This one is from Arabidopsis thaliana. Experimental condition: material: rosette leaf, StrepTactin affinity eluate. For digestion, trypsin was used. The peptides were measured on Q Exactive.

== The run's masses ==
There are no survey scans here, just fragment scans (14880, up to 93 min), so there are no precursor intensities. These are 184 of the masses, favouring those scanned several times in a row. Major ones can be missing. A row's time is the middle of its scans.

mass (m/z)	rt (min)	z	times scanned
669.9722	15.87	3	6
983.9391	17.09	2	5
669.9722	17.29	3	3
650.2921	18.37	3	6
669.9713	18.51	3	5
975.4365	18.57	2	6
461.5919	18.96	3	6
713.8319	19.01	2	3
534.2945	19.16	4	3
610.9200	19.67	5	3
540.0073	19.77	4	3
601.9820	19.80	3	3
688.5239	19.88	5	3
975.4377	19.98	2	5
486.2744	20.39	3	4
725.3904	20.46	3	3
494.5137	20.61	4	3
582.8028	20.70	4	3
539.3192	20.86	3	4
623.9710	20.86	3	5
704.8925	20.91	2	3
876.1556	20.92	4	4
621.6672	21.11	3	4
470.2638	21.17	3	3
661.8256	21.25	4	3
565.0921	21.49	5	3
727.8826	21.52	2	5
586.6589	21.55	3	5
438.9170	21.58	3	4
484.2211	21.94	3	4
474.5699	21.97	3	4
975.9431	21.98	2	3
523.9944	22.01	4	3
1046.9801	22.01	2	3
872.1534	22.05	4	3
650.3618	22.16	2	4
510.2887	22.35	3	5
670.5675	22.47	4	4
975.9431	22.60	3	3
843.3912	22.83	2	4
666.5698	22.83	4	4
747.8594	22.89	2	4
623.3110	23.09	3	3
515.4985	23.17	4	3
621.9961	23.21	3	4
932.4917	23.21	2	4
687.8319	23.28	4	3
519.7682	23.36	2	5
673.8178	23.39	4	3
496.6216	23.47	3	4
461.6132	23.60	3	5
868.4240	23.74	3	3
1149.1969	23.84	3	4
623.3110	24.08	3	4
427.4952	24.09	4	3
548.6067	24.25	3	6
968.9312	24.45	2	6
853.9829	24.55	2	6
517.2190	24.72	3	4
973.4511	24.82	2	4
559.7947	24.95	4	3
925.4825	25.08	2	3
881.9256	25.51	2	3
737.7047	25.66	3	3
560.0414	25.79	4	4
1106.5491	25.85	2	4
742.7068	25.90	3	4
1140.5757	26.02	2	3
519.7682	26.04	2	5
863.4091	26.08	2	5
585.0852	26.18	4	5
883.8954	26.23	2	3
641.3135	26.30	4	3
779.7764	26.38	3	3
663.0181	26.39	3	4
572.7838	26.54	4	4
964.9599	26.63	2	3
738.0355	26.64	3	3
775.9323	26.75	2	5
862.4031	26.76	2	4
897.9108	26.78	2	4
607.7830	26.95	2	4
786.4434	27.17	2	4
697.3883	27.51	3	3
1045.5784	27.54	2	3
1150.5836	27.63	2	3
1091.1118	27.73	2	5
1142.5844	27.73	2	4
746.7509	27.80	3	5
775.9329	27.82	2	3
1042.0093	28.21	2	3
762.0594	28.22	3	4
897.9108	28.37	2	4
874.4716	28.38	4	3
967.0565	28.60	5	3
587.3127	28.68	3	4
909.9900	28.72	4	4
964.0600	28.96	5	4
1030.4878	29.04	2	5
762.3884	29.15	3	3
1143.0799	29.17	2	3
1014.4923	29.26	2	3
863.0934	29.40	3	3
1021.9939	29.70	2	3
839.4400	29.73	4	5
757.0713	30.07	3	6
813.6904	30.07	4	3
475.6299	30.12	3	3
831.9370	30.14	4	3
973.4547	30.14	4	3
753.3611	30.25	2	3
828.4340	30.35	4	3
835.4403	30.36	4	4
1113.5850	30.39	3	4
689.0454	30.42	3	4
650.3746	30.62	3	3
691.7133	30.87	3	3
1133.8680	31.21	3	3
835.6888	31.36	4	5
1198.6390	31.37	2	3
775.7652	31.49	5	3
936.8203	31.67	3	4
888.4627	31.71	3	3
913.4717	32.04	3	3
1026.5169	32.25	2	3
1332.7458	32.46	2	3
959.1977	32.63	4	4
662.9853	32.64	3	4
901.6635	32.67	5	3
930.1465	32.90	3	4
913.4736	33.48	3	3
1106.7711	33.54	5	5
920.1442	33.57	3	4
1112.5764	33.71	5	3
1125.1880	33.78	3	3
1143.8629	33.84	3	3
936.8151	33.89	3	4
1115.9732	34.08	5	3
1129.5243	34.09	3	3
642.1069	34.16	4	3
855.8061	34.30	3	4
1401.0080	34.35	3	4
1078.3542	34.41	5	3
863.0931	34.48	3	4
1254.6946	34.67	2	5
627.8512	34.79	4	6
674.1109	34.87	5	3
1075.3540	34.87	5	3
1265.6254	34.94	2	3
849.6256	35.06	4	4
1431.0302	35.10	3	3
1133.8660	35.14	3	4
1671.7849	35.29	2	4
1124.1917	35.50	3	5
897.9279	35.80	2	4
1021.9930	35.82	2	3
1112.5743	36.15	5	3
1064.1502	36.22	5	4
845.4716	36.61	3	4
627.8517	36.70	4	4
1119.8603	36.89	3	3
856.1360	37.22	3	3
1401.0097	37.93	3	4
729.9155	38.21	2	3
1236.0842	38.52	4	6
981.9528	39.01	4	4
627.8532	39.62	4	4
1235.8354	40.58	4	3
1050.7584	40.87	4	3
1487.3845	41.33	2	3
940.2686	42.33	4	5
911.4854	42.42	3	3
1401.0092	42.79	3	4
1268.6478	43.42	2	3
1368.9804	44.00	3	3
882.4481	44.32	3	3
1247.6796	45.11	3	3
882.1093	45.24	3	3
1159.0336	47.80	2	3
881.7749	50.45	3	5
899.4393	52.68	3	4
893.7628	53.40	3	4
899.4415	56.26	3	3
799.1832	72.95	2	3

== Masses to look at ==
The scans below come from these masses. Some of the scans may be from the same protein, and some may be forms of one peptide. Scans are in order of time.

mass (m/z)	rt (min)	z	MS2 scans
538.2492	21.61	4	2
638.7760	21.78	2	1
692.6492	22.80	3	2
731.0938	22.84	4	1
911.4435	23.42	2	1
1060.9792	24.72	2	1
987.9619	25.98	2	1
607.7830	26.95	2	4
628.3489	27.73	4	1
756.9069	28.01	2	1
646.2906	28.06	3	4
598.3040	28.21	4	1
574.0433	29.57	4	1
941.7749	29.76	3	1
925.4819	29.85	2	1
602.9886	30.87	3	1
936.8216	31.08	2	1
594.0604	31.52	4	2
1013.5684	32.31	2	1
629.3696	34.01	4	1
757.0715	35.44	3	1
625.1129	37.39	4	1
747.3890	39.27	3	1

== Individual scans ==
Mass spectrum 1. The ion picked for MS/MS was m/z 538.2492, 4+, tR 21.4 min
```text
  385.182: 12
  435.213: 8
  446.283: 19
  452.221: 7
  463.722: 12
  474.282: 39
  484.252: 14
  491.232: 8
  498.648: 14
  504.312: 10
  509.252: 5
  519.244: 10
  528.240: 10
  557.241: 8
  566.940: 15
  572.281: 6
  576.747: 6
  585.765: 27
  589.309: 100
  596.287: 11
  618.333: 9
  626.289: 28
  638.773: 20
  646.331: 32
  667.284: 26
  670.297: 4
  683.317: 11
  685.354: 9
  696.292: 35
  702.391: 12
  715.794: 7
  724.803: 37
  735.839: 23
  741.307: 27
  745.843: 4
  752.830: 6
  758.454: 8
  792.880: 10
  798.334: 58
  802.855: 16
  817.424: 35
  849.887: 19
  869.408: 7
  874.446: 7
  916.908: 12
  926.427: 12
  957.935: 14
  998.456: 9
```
Fragment annotation: 452.221 = y3, 626.289 = y5, 741.307 = y6, 926.427 = y7, 463.722 = y7^2+, 528.240 = y8^2+, 585.765 = y9^2+, 667.284 = y10^2+, 724.803 = y11^2+, 474.282 = b4, 589.309 = b5, 702.391 = b6, 817.424 = b7, 849.887 = b14^2+, 519.244 = y8-18^2+, 576.747 = y9-18^2+, 715.794 = y11-18^2+, 572.281 = b5-17, 685.354 = b6-17
Call: RIGFDLDYDEK(cam)DSSYNR 0.40; else RIGFDLDYDEKD(cam)SSYNR 0.20; else RIGFDLDYDE(cam)KDSSYNR 0.10
The peaks do not settle the modification site.

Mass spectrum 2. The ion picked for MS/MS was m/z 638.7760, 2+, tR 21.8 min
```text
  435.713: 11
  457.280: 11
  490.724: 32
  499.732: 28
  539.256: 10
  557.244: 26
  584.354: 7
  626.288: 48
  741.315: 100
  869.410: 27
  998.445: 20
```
Fragment annotation: 539.256 = y4, 626.288 = y5, 741.315 = y6, 869.410 = y7, 998.445 = y8, 499.732 = y8^2+, 557.244 = y9^2+, 490.724 = y8-18^2+
Call: YDEKDSSYNR 0.99

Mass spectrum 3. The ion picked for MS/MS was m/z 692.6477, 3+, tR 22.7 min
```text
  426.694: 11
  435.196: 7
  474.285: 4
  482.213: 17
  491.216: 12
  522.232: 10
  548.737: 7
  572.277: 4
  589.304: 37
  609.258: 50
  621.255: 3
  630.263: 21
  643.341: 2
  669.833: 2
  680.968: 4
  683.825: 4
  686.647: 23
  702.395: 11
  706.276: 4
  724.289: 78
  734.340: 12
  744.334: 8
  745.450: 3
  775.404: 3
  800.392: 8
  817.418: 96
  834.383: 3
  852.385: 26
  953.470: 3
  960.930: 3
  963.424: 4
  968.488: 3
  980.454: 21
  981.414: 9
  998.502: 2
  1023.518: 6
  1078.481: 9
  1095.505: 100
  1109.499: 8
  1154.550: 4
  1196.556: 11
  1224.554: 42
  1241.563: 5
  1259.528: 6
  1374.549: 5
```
Fragment annotation: 435.196 = y3, 522.232 = y4, 609.258 = y5, 724.289 = y6, 852.385 = y7, 426.694 = y7^2+, 981.414 = y8, 491.216 = y8^2+, 548.737 = y9^2+, 1259.528 = y10, 630.263 = y10^2+, 1374.549 = y11, 474.285 = b4, 589.304 = b5, 702.395 = b6, 817.418 = b7, 1095.505 = b9, 1224.554 = b10, 734.340 = b12^2+, 706.276 = y6-18, 834.383 = y7-18, 963.424 = y8-18, 482.213 = y8-18^2+, 621.255 = y10-18^2+, 572.277 = b5-17, 800.392 = b7-17, 1078.481 = b9-17, 1196.556 = a10, 686.647 = precursor-18^3+
Call: RIGFDLDYDEKDSSYN(-nh3)R 0.70

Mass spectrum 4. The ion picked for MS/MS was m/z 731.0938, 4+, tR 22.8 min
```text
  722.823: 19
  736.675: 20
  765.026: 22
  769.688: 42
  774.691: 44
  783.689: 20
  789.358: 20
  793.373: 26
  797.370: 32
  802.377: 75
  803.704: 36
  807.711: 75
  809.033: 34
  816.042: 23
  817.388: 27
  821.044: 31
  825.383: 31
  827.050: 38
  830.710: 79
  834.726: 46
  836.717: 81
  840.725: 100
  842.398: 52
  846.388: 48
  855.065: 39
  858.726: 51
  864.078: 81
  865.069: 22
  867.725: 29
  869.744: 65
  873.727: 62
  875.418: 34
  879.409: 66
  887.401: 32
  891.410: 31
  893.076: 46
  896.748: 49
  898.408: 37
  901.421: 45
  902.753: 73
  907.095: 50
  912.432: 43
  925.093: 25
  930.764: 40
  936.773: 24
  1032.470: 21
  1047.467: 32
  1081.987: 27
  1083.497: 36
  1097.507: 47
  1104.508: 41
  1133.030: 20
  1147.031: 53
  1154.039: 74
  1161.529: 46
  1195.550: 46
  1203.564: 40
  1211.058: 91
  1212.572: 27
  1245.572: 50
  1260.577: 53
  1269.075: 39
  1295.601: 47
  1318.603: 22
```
Fragment annotation: none
Call: no confident match

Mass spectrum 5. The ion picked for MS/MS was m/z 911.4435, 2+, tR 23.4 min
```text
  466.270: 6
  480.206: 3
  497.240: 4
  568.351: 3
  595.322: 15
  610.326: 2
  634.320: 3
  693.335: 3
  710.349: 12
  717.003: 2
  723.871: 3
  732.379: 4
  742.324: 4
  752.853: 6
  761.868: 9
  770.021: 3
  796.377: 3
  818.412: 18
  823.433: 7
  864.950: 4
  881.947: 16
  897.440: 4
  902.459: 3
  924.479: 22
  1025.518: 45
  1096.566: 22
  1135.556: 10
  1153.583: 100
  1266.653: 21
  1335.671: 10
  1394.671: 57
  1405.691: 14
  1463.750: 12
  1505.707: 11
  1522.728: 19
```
Fragment annotation: none
Call: no reliable match

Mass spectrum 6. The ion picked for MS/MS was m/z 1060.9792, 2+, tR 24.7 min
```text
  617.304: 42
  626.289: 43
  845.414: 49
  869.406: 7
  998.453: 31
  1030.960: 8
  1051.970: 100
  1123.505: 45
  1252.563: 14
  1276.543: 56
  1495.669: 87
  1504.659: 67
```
Fragment annotation: 626.289 = y5, 869.406 = y7, 998.453 = y8, 1276.543 = y10, 1504.659 = y12, 617.304 = b5, 845.414 = b7, 1123.505 = b9, 1495.669 = b12, 1051.970 = precursor-18^2+
Call: (fo)-RIGFDLDYDEKDSSYNR 0.35

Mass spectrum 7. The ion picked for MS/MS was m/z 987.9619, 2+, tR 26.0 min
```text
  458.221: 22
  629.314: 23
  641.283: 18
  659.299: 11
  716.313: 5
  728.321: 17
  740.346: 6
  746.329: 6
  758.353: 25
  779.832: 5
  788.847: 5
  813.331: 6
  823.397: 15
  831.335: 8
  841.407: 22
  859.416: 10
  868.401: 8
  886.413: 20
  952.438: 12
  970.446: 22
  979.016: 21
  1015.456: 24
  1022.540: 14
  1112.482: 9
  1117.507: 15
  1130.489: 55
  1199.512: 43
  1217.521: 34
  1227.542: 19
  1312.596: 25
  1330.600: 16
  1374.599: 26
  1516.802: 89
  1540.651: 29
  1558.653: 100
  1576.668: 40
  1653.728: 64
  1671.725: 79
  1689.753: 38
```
Fragment annotation: 659.299 = b8, 746.329 = b9, 859.416 = b10, 1117.507 = b12, 1374.599 = b14, 1576.668 = b16, 1689.753 = b17, 641.283 = b8-18, 728.321 = b9-18, 841.407 = b10-18, 970.446 = b11-18, 1227.542 = b13-18, 1558.653 = b16-18, 1671.725 = b17-18, 629.314 = internal PTTSLE
Call: GGSGTPTTSLEEQEDSLPVA 0.90

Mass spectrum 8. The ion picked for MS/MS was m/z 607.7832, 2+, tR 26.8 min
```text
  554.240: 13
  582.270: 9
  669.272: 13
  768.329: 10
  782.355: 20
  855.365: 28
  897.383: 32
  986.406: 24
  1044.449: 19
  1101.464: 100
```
Fragment annotation: 554.240 = y4, 669.272 = y5, 782.355 = y6, 897.383 = y7, 1044.449 = y8, 1101.464 = y9
Call: IGFDLDYDEK 0.99

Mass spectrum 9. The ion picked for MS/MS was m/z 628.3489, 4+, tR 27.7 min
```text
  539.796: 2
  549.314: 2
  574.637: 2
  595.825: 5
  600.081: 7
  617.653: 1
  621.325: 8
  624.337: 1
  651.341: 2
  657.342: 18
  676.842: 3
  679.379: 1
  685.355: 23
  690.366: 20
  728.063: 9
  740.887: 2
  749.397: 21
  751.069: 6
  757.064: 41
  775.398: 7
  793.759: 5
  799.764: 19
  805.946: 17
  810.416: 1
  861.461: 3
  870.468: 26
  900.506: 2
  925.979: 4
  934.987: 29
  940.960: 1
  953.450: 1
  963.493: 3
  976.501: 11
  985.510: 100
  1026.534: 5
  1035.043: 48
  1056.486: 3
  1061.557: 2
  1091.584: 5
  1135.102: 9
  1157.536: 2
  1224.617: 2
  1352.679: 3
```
Fragment annotation: 549.314 = y4, 539.796 = y8^2+, 621.325 = y9^2+, 685.355 = y10^2+, 749.397 = y11^2+, 805.946 = y12^2+, 870.468 = y13^2+, 934.987 = y14^2+, 985.510 = y15^2+, 657.342 = y15^3+, 1035.043 = y16^2+, 690.366 = y16^3+, 1091.584 = y17^2+, 728.063 = y17^3+, 1135.102 = y18^2+, 757.064 = y18^3+, 799.764 = y19^3+, 600.081 = y19^4+, 900.506 = b8, 1061.557 = y8-17, 1224.617 = y9-17, 1352.679 = y10-17, 676.842 = y10-17^2+, 740.887 = y11-17^2+, 861.461 = y13-18^2+, 925.979 = y14-18^2+, 976.501 = y15-18^2+, 1026.534 = y16-17^2+
Call: IKSLVTEELKQYFRPEFLNR 0.99

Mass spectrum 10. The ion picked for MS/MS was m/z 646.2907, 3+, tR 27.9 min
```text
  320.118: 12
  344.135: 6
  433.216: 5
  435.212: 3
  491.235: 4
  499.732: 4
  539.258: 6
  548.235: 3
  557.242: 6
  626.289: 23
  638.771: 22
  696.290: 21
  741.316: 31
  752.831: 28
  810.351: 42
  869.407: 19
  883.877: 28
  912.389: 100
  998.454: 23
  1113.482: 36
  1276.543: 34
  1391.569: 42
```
Compared with scan 2, this peptide measures about 660.31 Da heavier. Shared peaks include that scan's y4, y5, y6, y7, y8, y8^2+ and y9^2+.
Fragment annotation: 539.258 = y4, 626.289 = y5, 741.316 = y6, 869.407 = y7, 435.212 = y7^2+, 998.454 = y8, 499.732 = y8^2+, 1113.482 = y9, 557.242 = y9^2+, 1276.543 = y10, 638.771 = y10^2+, 1391.569 = y11, 696.290 = y11^2+, 752.831 = y12^2+, 810.351 = y13^2+, 883.877 = y14^2+, 912.389 = y15^2+, 548.235 = y9-18^2+
Call: IGFDLDYDEKDSSYNR 0.99

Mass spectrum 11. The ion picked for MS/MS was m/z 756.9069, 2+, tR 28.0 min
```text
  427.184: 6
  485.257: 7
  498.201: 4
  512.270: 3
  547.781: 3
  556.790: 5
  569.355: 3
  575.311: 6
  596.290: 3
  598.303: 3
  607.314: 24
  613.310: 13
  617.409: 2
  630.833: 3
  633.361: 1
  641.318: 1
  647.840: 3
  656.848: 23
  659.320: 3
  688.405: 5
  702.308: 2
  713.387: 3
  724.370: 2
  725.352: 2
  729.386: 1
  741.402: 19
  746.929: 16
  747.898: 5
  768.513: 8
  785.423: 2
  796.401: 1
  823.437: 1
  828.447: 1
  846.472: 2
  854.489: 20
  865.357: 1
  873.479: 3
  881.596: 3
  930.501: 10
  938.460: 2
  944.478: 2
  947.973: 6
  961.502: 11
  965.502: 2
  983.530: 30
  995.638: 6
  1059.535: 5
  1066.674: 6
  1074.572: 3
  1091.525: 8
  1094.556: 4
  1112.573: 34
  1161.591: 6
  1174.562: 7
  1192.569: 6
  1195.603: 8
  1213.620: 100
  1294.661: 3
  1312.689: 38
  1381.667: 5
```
Fragment annotation: 613.310 = y4, 741.402 = y5, 854.489 = y6, 983.530 = y7, 1112.573 = y8, 556.790 = y8^2+, 1213.620 = y9, 607.314 = y9^2+, 1312.689 = y10, 656.848 = y10^2+, 713.387 = y11^2+, 659.320 = b6, 724.370 = y5-17, 1094.556 = y8-18, 547.781 = y8-18^2+, 1195.603 = y9-18, 598.303 = y9-18^2+, 647.840 = y10-18^2+, 512.270 = b5-18, 641.318 = b6-18, 747.898 = precursor-18^2+
Call: SLVTEELKQYFR 0.99

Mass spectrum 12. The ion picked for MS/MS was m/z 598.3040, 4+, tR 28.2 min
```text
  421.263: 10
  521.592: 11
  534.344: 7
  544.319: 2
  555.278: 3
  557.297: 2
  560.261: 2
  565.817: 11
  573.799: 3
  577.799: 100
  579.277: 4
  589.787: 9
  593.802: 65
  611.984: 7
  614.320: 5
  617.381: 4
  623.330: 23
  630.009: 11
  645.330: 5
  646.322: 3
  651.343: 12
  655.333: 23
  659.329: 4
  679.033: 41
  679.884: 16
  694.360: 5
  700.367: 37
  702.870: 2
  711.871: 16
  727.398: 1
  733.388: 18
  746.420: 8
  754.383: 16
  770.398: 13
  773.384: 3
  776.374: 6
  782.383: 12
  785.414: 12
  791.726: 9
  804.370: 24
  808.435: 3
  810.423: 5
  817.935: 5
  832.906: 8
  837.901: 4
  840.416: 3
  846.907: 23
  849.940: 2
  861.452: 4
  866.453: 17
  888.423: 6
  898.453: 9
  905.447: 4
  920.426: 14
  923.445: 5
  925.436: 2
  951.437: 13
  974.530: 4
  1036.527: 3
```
Fragment annotation: 421.263 = y3, 534.344 = y4, 810.423 = y6, 925.436 = y7, 655.333 = y10^2+, 711.871 = y11^2+, 785.414 = y12^2+, 849.940 = y13^2+, 898.453 = y14^2+, 651.343 = y15^3+, 700.367 = y16^3+, 733.388 = b11^2+, 617.381 = y5-64, 746.420 = y6-64, 861.452 = y7-64, 646.322 = y10-18^2+, 679.884 = y11-64^2+, 702.870 = y11-18^2+, 817.935 = y13-64^2+, 804.370 = b6-17, 951.437 = b7-17, 589.787 = b9-18^2+, 782.383 = b12-17^2+, 846.907 = b13-17^2+, 920.426 = b14-17^2+, 593.802 = precursor-18^4+
Call: QYFRPEFLN(deam)RLDEM(ox)IVFR 0.95

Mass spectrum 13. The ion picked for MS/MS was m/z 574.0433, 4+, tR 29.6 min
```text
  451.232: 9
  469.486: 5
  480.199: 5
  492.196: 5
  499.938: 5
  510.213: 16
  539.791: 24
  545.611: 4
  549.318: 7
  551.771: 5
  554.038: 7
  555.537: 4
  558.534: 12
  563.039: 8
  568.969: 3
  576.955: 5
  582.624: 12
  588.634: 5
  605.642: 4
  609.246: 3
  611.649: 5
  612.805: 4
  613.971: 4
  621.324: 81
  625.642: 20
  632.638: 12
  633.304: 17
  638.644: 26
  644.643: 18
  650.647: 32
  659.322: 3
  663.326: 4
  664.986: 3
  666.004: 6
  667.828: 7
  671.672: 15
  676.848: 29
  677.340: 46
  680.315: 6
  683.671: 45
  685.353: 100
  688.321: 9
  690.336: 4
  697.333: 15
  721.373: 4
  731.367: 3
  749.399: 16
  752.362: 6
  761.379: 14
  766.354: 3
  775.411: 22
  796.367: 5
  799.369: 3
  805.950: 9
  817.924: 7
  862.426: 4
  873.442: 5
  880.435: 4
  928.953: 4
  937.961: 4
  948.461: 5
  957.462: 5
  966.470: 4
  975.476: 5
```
Fragment annotation: none
Call: no confident match

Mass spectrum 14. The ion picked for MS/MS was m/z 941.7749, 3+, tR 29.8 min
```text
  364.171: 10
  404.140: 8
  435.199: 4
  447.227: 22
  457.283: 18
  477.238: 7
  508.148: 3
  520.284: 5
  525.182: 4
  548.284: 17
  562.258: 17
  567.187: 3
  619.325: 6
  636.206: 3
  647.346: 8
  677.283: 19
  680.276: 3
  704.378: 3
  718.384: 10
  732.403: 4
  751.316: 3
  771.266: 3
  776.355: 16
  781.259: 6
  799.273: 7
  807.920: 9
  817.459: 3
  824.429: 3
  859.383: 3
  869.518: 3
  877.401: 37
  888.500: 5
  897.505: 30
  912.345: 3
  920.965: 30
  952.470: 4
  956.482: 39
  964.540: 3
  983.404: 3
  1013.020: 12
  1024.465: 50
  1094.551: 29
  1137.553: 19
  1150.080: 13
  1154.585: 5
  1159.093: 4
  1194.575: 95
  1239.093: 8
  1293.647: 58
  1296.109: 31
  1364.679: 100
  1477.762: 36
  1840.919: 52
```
Fragment annotation: 447.227 = y5, 562.258 = y6, 677.283 = y7, 776.355 = y8, 877.401 = y9, 1024.465 = y10, 1137.553 = y11, 1194.575 = y12, 1293.647 = y13, 1364.679 = y14, 1477.762 = y15, 807.920 = y16^2+, 1840.919 = y18, 920.965 = y18^2+, 956.482 = y19^2+, 1013.020 = y20^2+, 1094.551 = y21^2+, 1296.109 = y24^2+, 508.148 = b4, 636.206 = b5, 799.273 = b6, 912.345 = b7, 983.404 = b8, 859.383 = y9-18, 1150.080 = y22-17^2+, 781.259 = b6-18, 435.199 = internal APEH, 548.284 = internal PEHIA, 567.187 = internal DC(cam)QY, 647.346 = internal PEHIAV
Call: TMDC(cam)QYIAPEHIAVGLFTVDDGSAGR 0.99

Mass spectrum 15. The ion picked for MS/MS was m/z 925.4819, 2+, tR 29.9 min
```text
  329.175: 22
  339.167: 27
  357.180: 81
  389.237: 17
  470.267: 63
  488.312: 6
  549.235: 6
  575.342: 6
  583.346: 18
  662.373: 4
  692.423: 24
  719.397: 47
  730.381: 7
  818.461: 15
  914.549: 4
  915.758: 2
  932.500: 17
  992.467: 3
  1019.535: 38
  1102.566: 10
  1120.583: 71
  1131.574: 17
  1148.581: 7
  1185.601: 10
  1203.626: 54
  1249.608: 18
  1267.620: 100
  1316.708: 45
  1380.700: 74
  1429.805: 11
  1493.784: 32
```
Fragment annotation: 389.237 = y3, 488.312 = y4, 575.342 = y5, 662.373 = y6, 719.397 = y7, 818.461 = y8, 932.500 = y9, 1019.535 = y10, 1120.583 = y11, 1267.620 = y12, 1380.700 = y13, 1493.784 = y14, 357.180 = b3, 470.267 = b4, 583.346 = b5, 730.381 = b6, 1131.574 = b10, 1102.566 = y11-18, 1203.626 = y12-64, 1249.608 = y12-18, 1316.708 = y13-64, 339.167 = b3-18, 329.175 = a3
Call: (fo)-NTLLIM(ox)TSNVGSSVIEK 0.75; else NT(fo)LLIM(ox)TSNVGSSVIEK 0.15
The peaks do not settle the modification site.

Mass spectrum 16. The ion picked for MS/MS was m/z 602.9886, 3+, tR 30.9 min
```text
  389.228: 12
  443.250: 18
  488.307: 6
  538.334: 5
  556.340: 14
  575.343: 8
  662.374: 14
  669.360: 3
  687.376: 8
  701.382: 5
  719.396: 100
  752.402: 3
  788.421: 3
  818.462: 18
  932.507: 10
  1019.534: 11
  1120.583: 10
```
Fragment annotation: 488.307 = y4, 575.343 = y5, 662.374 = y6, 719.396 = y7, 818.462 = y8, 932.507 = y9, 1019.534 = y10, 1120.583 = y11, 443.250 = b4, 556.340 = b5, 687.376 = b6, 788.421 = b7, 701.382 = y7-18, 669.360 = b6-18
Call: N(deam)TLLIMTSNVGSSVIEK 0.95

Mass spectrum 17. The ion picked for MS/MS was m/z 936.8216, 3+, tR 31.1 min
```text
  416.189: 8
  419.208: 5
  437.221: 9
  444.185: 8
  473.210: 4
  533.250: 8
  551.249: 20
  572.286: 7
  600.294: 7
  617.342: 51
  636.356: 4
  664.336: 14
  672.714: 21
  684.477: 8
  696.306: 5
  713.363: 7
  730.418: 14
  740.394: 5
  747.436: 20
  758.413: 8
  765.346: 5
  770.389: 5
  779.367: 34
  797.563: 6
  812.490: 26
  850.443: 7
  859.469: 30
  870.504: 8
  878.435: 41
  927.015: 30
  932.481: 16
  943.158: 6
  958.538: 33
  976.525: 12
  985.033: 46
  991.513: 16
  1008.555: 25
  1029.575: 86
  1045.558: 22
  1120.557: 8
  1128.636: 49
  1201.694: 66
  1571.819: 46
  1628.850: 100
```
Fragment annotation: none
Call: no peptide assigned

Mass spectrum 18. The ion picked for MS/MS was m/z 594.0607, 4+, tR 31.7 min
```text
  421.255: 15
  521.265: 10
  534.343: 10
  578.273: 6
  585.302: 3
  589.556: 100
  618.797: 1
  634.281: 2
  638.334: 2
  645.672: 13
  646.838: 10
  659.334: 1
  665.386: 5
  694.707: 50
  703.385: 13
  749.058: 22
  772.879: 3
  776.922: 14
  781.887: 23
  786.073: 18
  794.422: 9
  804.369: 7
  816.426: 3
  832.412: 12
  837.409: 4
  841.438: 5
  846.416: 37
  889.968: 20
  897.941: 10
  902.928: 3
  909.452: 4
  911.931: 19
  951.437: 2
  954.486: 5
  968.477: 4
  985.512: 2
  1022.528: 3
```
Compared with scan 12, the neutral mass is about 16.97 Da lighter. Shared peaks include scan 12's y3 and y4. Shifted by that mass, divided by the ion's charge: scan 12's y10^2+ to 646.838, y11^2+ to 703.385, y12^2+ to 776.922, y13^2+ to 841.438, y14^2+ to 889.968.
Fragment annotation: 421.255 = y3, 534.343 = y4, 665.386 = y5, 794.422 = y6, 909.452 = y7, 1022.528 = y8, 646.838 = y10^2+, 703.385 = y11^2+, 776.922 = y12^2+, 841.438 = y13^2+, 889.968 = y14^2+, 645.672 = y15^3+, 694.707 = y16^3+, 749.058 = y17^3+, 968.477 = b7, 638.334 = y10-17^2+, 578.273 = b4-17, 804.369 = b6-17, 951.437 = b7-17, 781.887 = b12-17^2+, 846.416 = b13-17^2+, 911.931 = b14-17^2+, 589.556 = precursor-18^4+
Call: QYFRPEFLNRLDEMIVFR 0.99

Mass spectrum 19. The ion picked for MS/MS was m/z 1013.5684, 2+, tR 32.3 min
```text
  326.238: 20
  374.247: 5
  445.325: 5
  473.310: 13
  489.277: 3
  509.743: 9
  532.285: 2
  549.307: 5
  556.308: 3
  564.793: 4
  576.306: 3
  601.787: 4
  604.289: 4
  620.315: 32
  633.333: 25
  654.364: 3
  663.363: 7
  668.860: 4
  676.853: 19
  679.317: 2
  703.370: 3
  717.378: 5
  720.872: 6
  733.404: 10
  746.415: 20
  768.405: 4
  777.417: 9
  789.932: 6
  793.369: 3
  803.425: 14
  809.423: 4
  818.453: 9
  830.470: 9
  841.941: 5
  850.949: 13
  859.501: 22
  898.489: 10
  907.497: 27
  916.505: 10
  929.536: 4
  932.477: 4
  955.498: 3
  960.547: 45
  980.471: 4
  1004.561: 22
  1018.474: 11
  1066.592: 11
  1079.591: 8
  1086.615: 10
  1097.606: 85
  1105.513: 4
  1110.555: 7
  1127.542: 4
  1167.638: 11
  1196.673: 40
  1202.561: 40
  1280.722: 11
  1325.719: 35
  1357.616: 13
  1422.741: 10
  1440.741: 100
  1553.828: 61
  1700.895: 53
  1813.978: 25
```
Fragment annotation: 489.277 = y5, 576.306 = y6, 633.333 = y7, 746.415 = y8, 859.501 = y9, 960.547 = y10, 1097.606 = y11, 549.307 = y11^2+, 1196.673 = y12, 1325.719 = y13, 663.363 = y13^2+, 1440.741 = y14, 720.872 = y14^2+, 1553.828 = y15, 777.417 = y15^2+, 1700.895 = y16, 850.949 = y16^2+, 1813.978 = y17, 907.497 = y17^2+, 473.310 = b4, 830.470 = b7, 929.536 = b8, 1066.592 = b9, 1167.638 = b10, 1280.722 = b11, 1079.591 = y11-18, 1422.741 = y14-18, 768.405 = y15-18^2+, 841.941 = y16-18^2+, 898.489 = y17-18^2+, 1004.561 = precursor-18^2+, 374.247 = internal ILF
Call: VILFIDEVHTLIGSGTVGR 0.99

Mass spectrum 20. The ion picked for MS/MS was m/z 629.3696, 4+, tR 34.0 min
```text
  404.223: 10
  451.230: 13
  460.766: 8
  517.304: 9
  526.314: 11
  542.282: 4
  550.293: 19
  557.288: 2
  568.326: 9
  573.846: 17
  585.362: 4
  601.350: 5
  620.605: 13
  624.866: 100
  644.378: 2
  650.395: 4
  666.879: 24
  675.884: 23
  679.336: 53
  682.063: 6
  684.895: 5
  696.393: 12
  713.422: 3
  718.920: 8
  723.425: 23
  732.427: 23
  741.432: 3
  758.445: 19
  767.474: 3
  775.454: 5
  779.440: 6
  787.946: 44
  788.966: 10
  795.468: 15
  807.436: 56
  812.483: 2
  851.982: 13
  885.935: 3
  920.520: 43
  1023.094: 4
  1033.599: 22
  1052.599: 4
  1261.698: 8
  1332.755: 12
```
Fragment annotation: 451.230 = y3, 550.293 = y4, 679.336 = y5, 807.436 = y6, 404.223 = y6^2+, 920.520 = y7, 460.766 = y7^2+, 1033.599 = y8, 517.304 = y8^2+, 573.846 = y9^2+, 1261.698 = y10, 1332.755 = y11, 666.879 = y11^2+, 723.425 = y12^2+, 787.946 = y13^2+, 851.982 = y14^2+, 568.326 = y14^3+, 601.350 = y15^3+, 644.378 = y16^3+, 682.063 = y17^3+, 758.445 = y19^3+, 713.422 = b6, 812.483 = b7, 684.895 = b12^2+, 741.432 = b13^2+, 779.440 = y13-17^2+, 696.393 = b6-17, 795.468 = b7-17, 1052.599 = b9-17, 526.314 = b9-18^2+, 675.884 = b12-18^2+, 732.427 = b13-18^2+, 788.966 = b14-18^2+, 624.866 = precursor-18^4+
Call: QLTKLEVKEIADILLKEVFER 0.99

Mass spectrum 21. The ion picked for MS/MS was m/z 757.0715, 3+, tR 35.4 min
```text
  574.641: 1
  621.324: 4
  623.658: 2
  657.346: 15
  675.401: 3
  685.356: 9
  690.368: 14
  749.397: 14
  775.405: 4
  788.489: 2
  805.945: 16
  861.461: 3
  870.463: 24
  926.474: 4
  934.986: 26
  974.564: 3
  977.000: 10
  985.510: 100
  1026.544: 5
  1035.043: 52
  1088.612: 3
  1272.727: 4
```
Relative to scan 9, this peptide measures about 241.17 Da lighter. Recurring here: scan 9's y11^2+, y12^2+, y13^2+, y14^2+, y15^2+, y15^3+, y16^2+ and y16^3+.
Fragment annotation: 775.405 = y6, 621.324 = y9^2+, 685.356 = y10^2+, 749.397 = y11^2+, 805.945 = y12^2+, 870.463 = y13^2+, 934.986 = y14^2+, 985.510 = y15^2+, 657.346 = y15^3+, 1035.043 = y16^2+, 690.368 = y16^3+, 861.461 = y13-18^2+, 926.474 = y14-17^2+, 977.000 = y15-17^2+
Call: SLVTEELKQYFRPEFLNR 0.99

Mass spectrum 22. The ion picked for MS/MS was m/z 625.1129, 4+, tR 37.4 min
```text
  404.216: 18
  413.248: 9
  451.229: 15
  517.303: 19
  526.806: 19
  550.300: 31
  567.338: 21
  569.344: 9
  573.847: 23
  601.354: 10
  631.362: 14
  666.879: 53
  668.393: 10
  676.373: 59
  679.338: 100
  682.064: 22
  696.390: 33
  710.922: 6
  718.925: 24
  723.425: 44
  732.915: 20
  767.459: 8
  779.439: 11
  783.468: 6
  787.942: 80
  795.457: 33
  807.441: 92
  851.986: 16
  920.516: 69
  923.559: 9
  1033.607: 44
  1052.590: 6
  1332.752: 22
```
Against scan 20, this peptide measures about 17.03 Da lighter. The peaks in common include that scan's y9^2+, y11, y11^2+, y12^2+, y13^2+, y14^2+, y15^3+ and y17^3+. Shifted by that mass, divided by the ion's charge: that scan's b6 to 696.390, b7 to 795.457, b12^2+ to 676.373, b13^2+ to 732.915.
Fragment annotation: 451.229 = y3, 550.300 = y4, 679.338 = y5, 807.441 = y6, 404.216 = y6^2+, 920.516 = y7, 1033.607 = y8, 517.303 = y8^2+, 573.847 = y9^2+, 631.362 = y10^2+, 1332.752 = y11, 666.879 = y11^2+, 723.425 = y12^2+, 787.942 = y13^2+, 851.986 = y14^2+, 601.354 = y15^3+, 682.064 = y17^3+, 696.390 = b6, 795.457 = b7, 923.559 = b8, 1052.590 = b9, 526.806 = b9^2+, 676.373 = b12^2+, 732.915 = b13^2+, 779.439 = y13-17^2+, 668.393 = a6
Call: (pyro)-QLTKLEVKEIADILLKEVFER 0.99

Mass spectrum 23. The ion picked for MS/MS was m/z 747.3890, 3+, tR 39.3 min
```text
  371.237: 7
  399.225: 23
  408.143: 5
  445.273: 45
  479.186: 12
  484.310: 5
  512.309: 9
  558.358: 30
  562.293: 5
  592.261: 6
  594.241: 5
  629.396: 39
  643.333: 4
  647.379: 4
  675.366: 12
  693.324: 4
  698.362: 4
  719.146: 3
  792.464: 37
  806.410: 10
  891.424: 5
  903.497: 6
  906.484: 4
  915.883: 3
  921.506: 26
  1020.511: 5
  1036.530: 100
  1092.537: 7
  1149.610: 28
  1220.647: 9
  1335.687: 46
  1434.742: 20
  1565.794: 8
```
Fragment annotation: 445.273 = y4, 558.358 = y5, 629.396 = y6, 792.464 = y7, 921.506 = y8, 1036.530 = y9, 1149.610 = y10, 1220.647 = y11, 1335.687 = y12, 1434.742 = y13, 1565.794 = y14, 399.225 = b4, 512.309 = b5, 675.366 = b6, 806.410 = b7, 1020.511 = b9, 903.497 = y8-18, 484.310 = a5, 647.379 = a6, 408.143 = internal DEY
Call: GIEVLYMVDAIDEYAIGQLK 0.99

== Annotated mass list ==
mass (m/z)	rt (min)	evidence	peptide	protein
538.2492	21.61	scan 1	RIGFDLDYDEK(cam)DSSYNR (only a guess)	CLPC1, if the peptide is right
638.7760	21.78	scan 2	YDEKDSSYNR	CLPC1
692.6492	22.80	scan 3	RIGFDLDYDEKDSSYN(-nh3)R (uncertain)	CLPC1, if the peptide is right
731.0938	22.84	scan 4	not assigned	-
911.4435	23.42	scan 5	not assigned	-
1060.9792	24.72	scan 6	(fo)-RIGFDLDYDEKDSSYNR (only a guess)	CLPC1, if the peptide is right
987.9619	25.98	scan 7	GGSGTPTTSLEEQEDSLPVA	CLPC1
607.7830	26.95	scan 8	IGFDLDYDEK	CLPC1
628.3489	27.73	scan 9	IKSLVTEELKQYFRPEFLNR	CLPC1 (or a close relative)
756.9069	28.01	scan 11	SLVTEELKQYFR	CLPC1 (or a close relative)
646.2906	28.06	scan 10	IGFDLDYDEKDSSYNR	CLPC1
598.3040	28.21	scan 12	QYFRPEFLN(deam)RLDEM(ox)IVFR	CLPC1 (or a close relative)
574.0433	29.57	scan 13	not assigned	-
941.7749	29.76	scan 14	TMDC(cam)QYIAPEHIAVGLFTVDDGSAGR	CLPD
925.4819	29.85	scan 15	(fo)-NTLLIM(ox)TSNVGSSVIEK (site uncertain)	CLPC1 (or a close relative)
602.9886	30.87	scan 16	N(deam)TLLIMTSNVGSSVIEK	CLPC1 (or a close relative)
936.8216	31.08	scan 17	not assigned	-
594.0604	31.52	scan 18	QYFRPEFLNRLDEMIVFR	CLPC1 (or a close relative)
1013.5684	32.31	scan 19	VILFIDEVHTLIGSGTVGR	CLPD
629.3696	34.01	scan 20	QLTKLEVKEIADILLKEVFER	CLPC1
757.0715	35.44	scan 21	SLVTEELKQYFRPEFLNR	CLPC1 (or a close relative)
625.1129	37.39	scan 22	(pyro)-QLTKLEVKEIADILLKEVFER	CLPC1
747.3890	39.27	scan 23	GIEVLYMVDAIDEYAIGQLK	HSP90-2 (or a close relative)

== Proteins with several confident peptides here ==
- Scans 2, 7, 8, 9, 10, 11, 12, 15, 16, 18, 20, 21 and 22: 10 peptides of Chaperone protein ClpC1, chloroplastic (CLPC1, Q9FI56). These scans cover residues 751-767, 772-836 and 910-929 of its 929 residues. 5 of the peptides could also come from a close relative. Scans 1, 3 and 6 may belong here too.
- Scans 14 and 19: 2 peptides of Chaperone protein ClpD, chloroplastic (CLPD, P42762). These scans cover residues 185-210 and 382-400 of its 945 residues.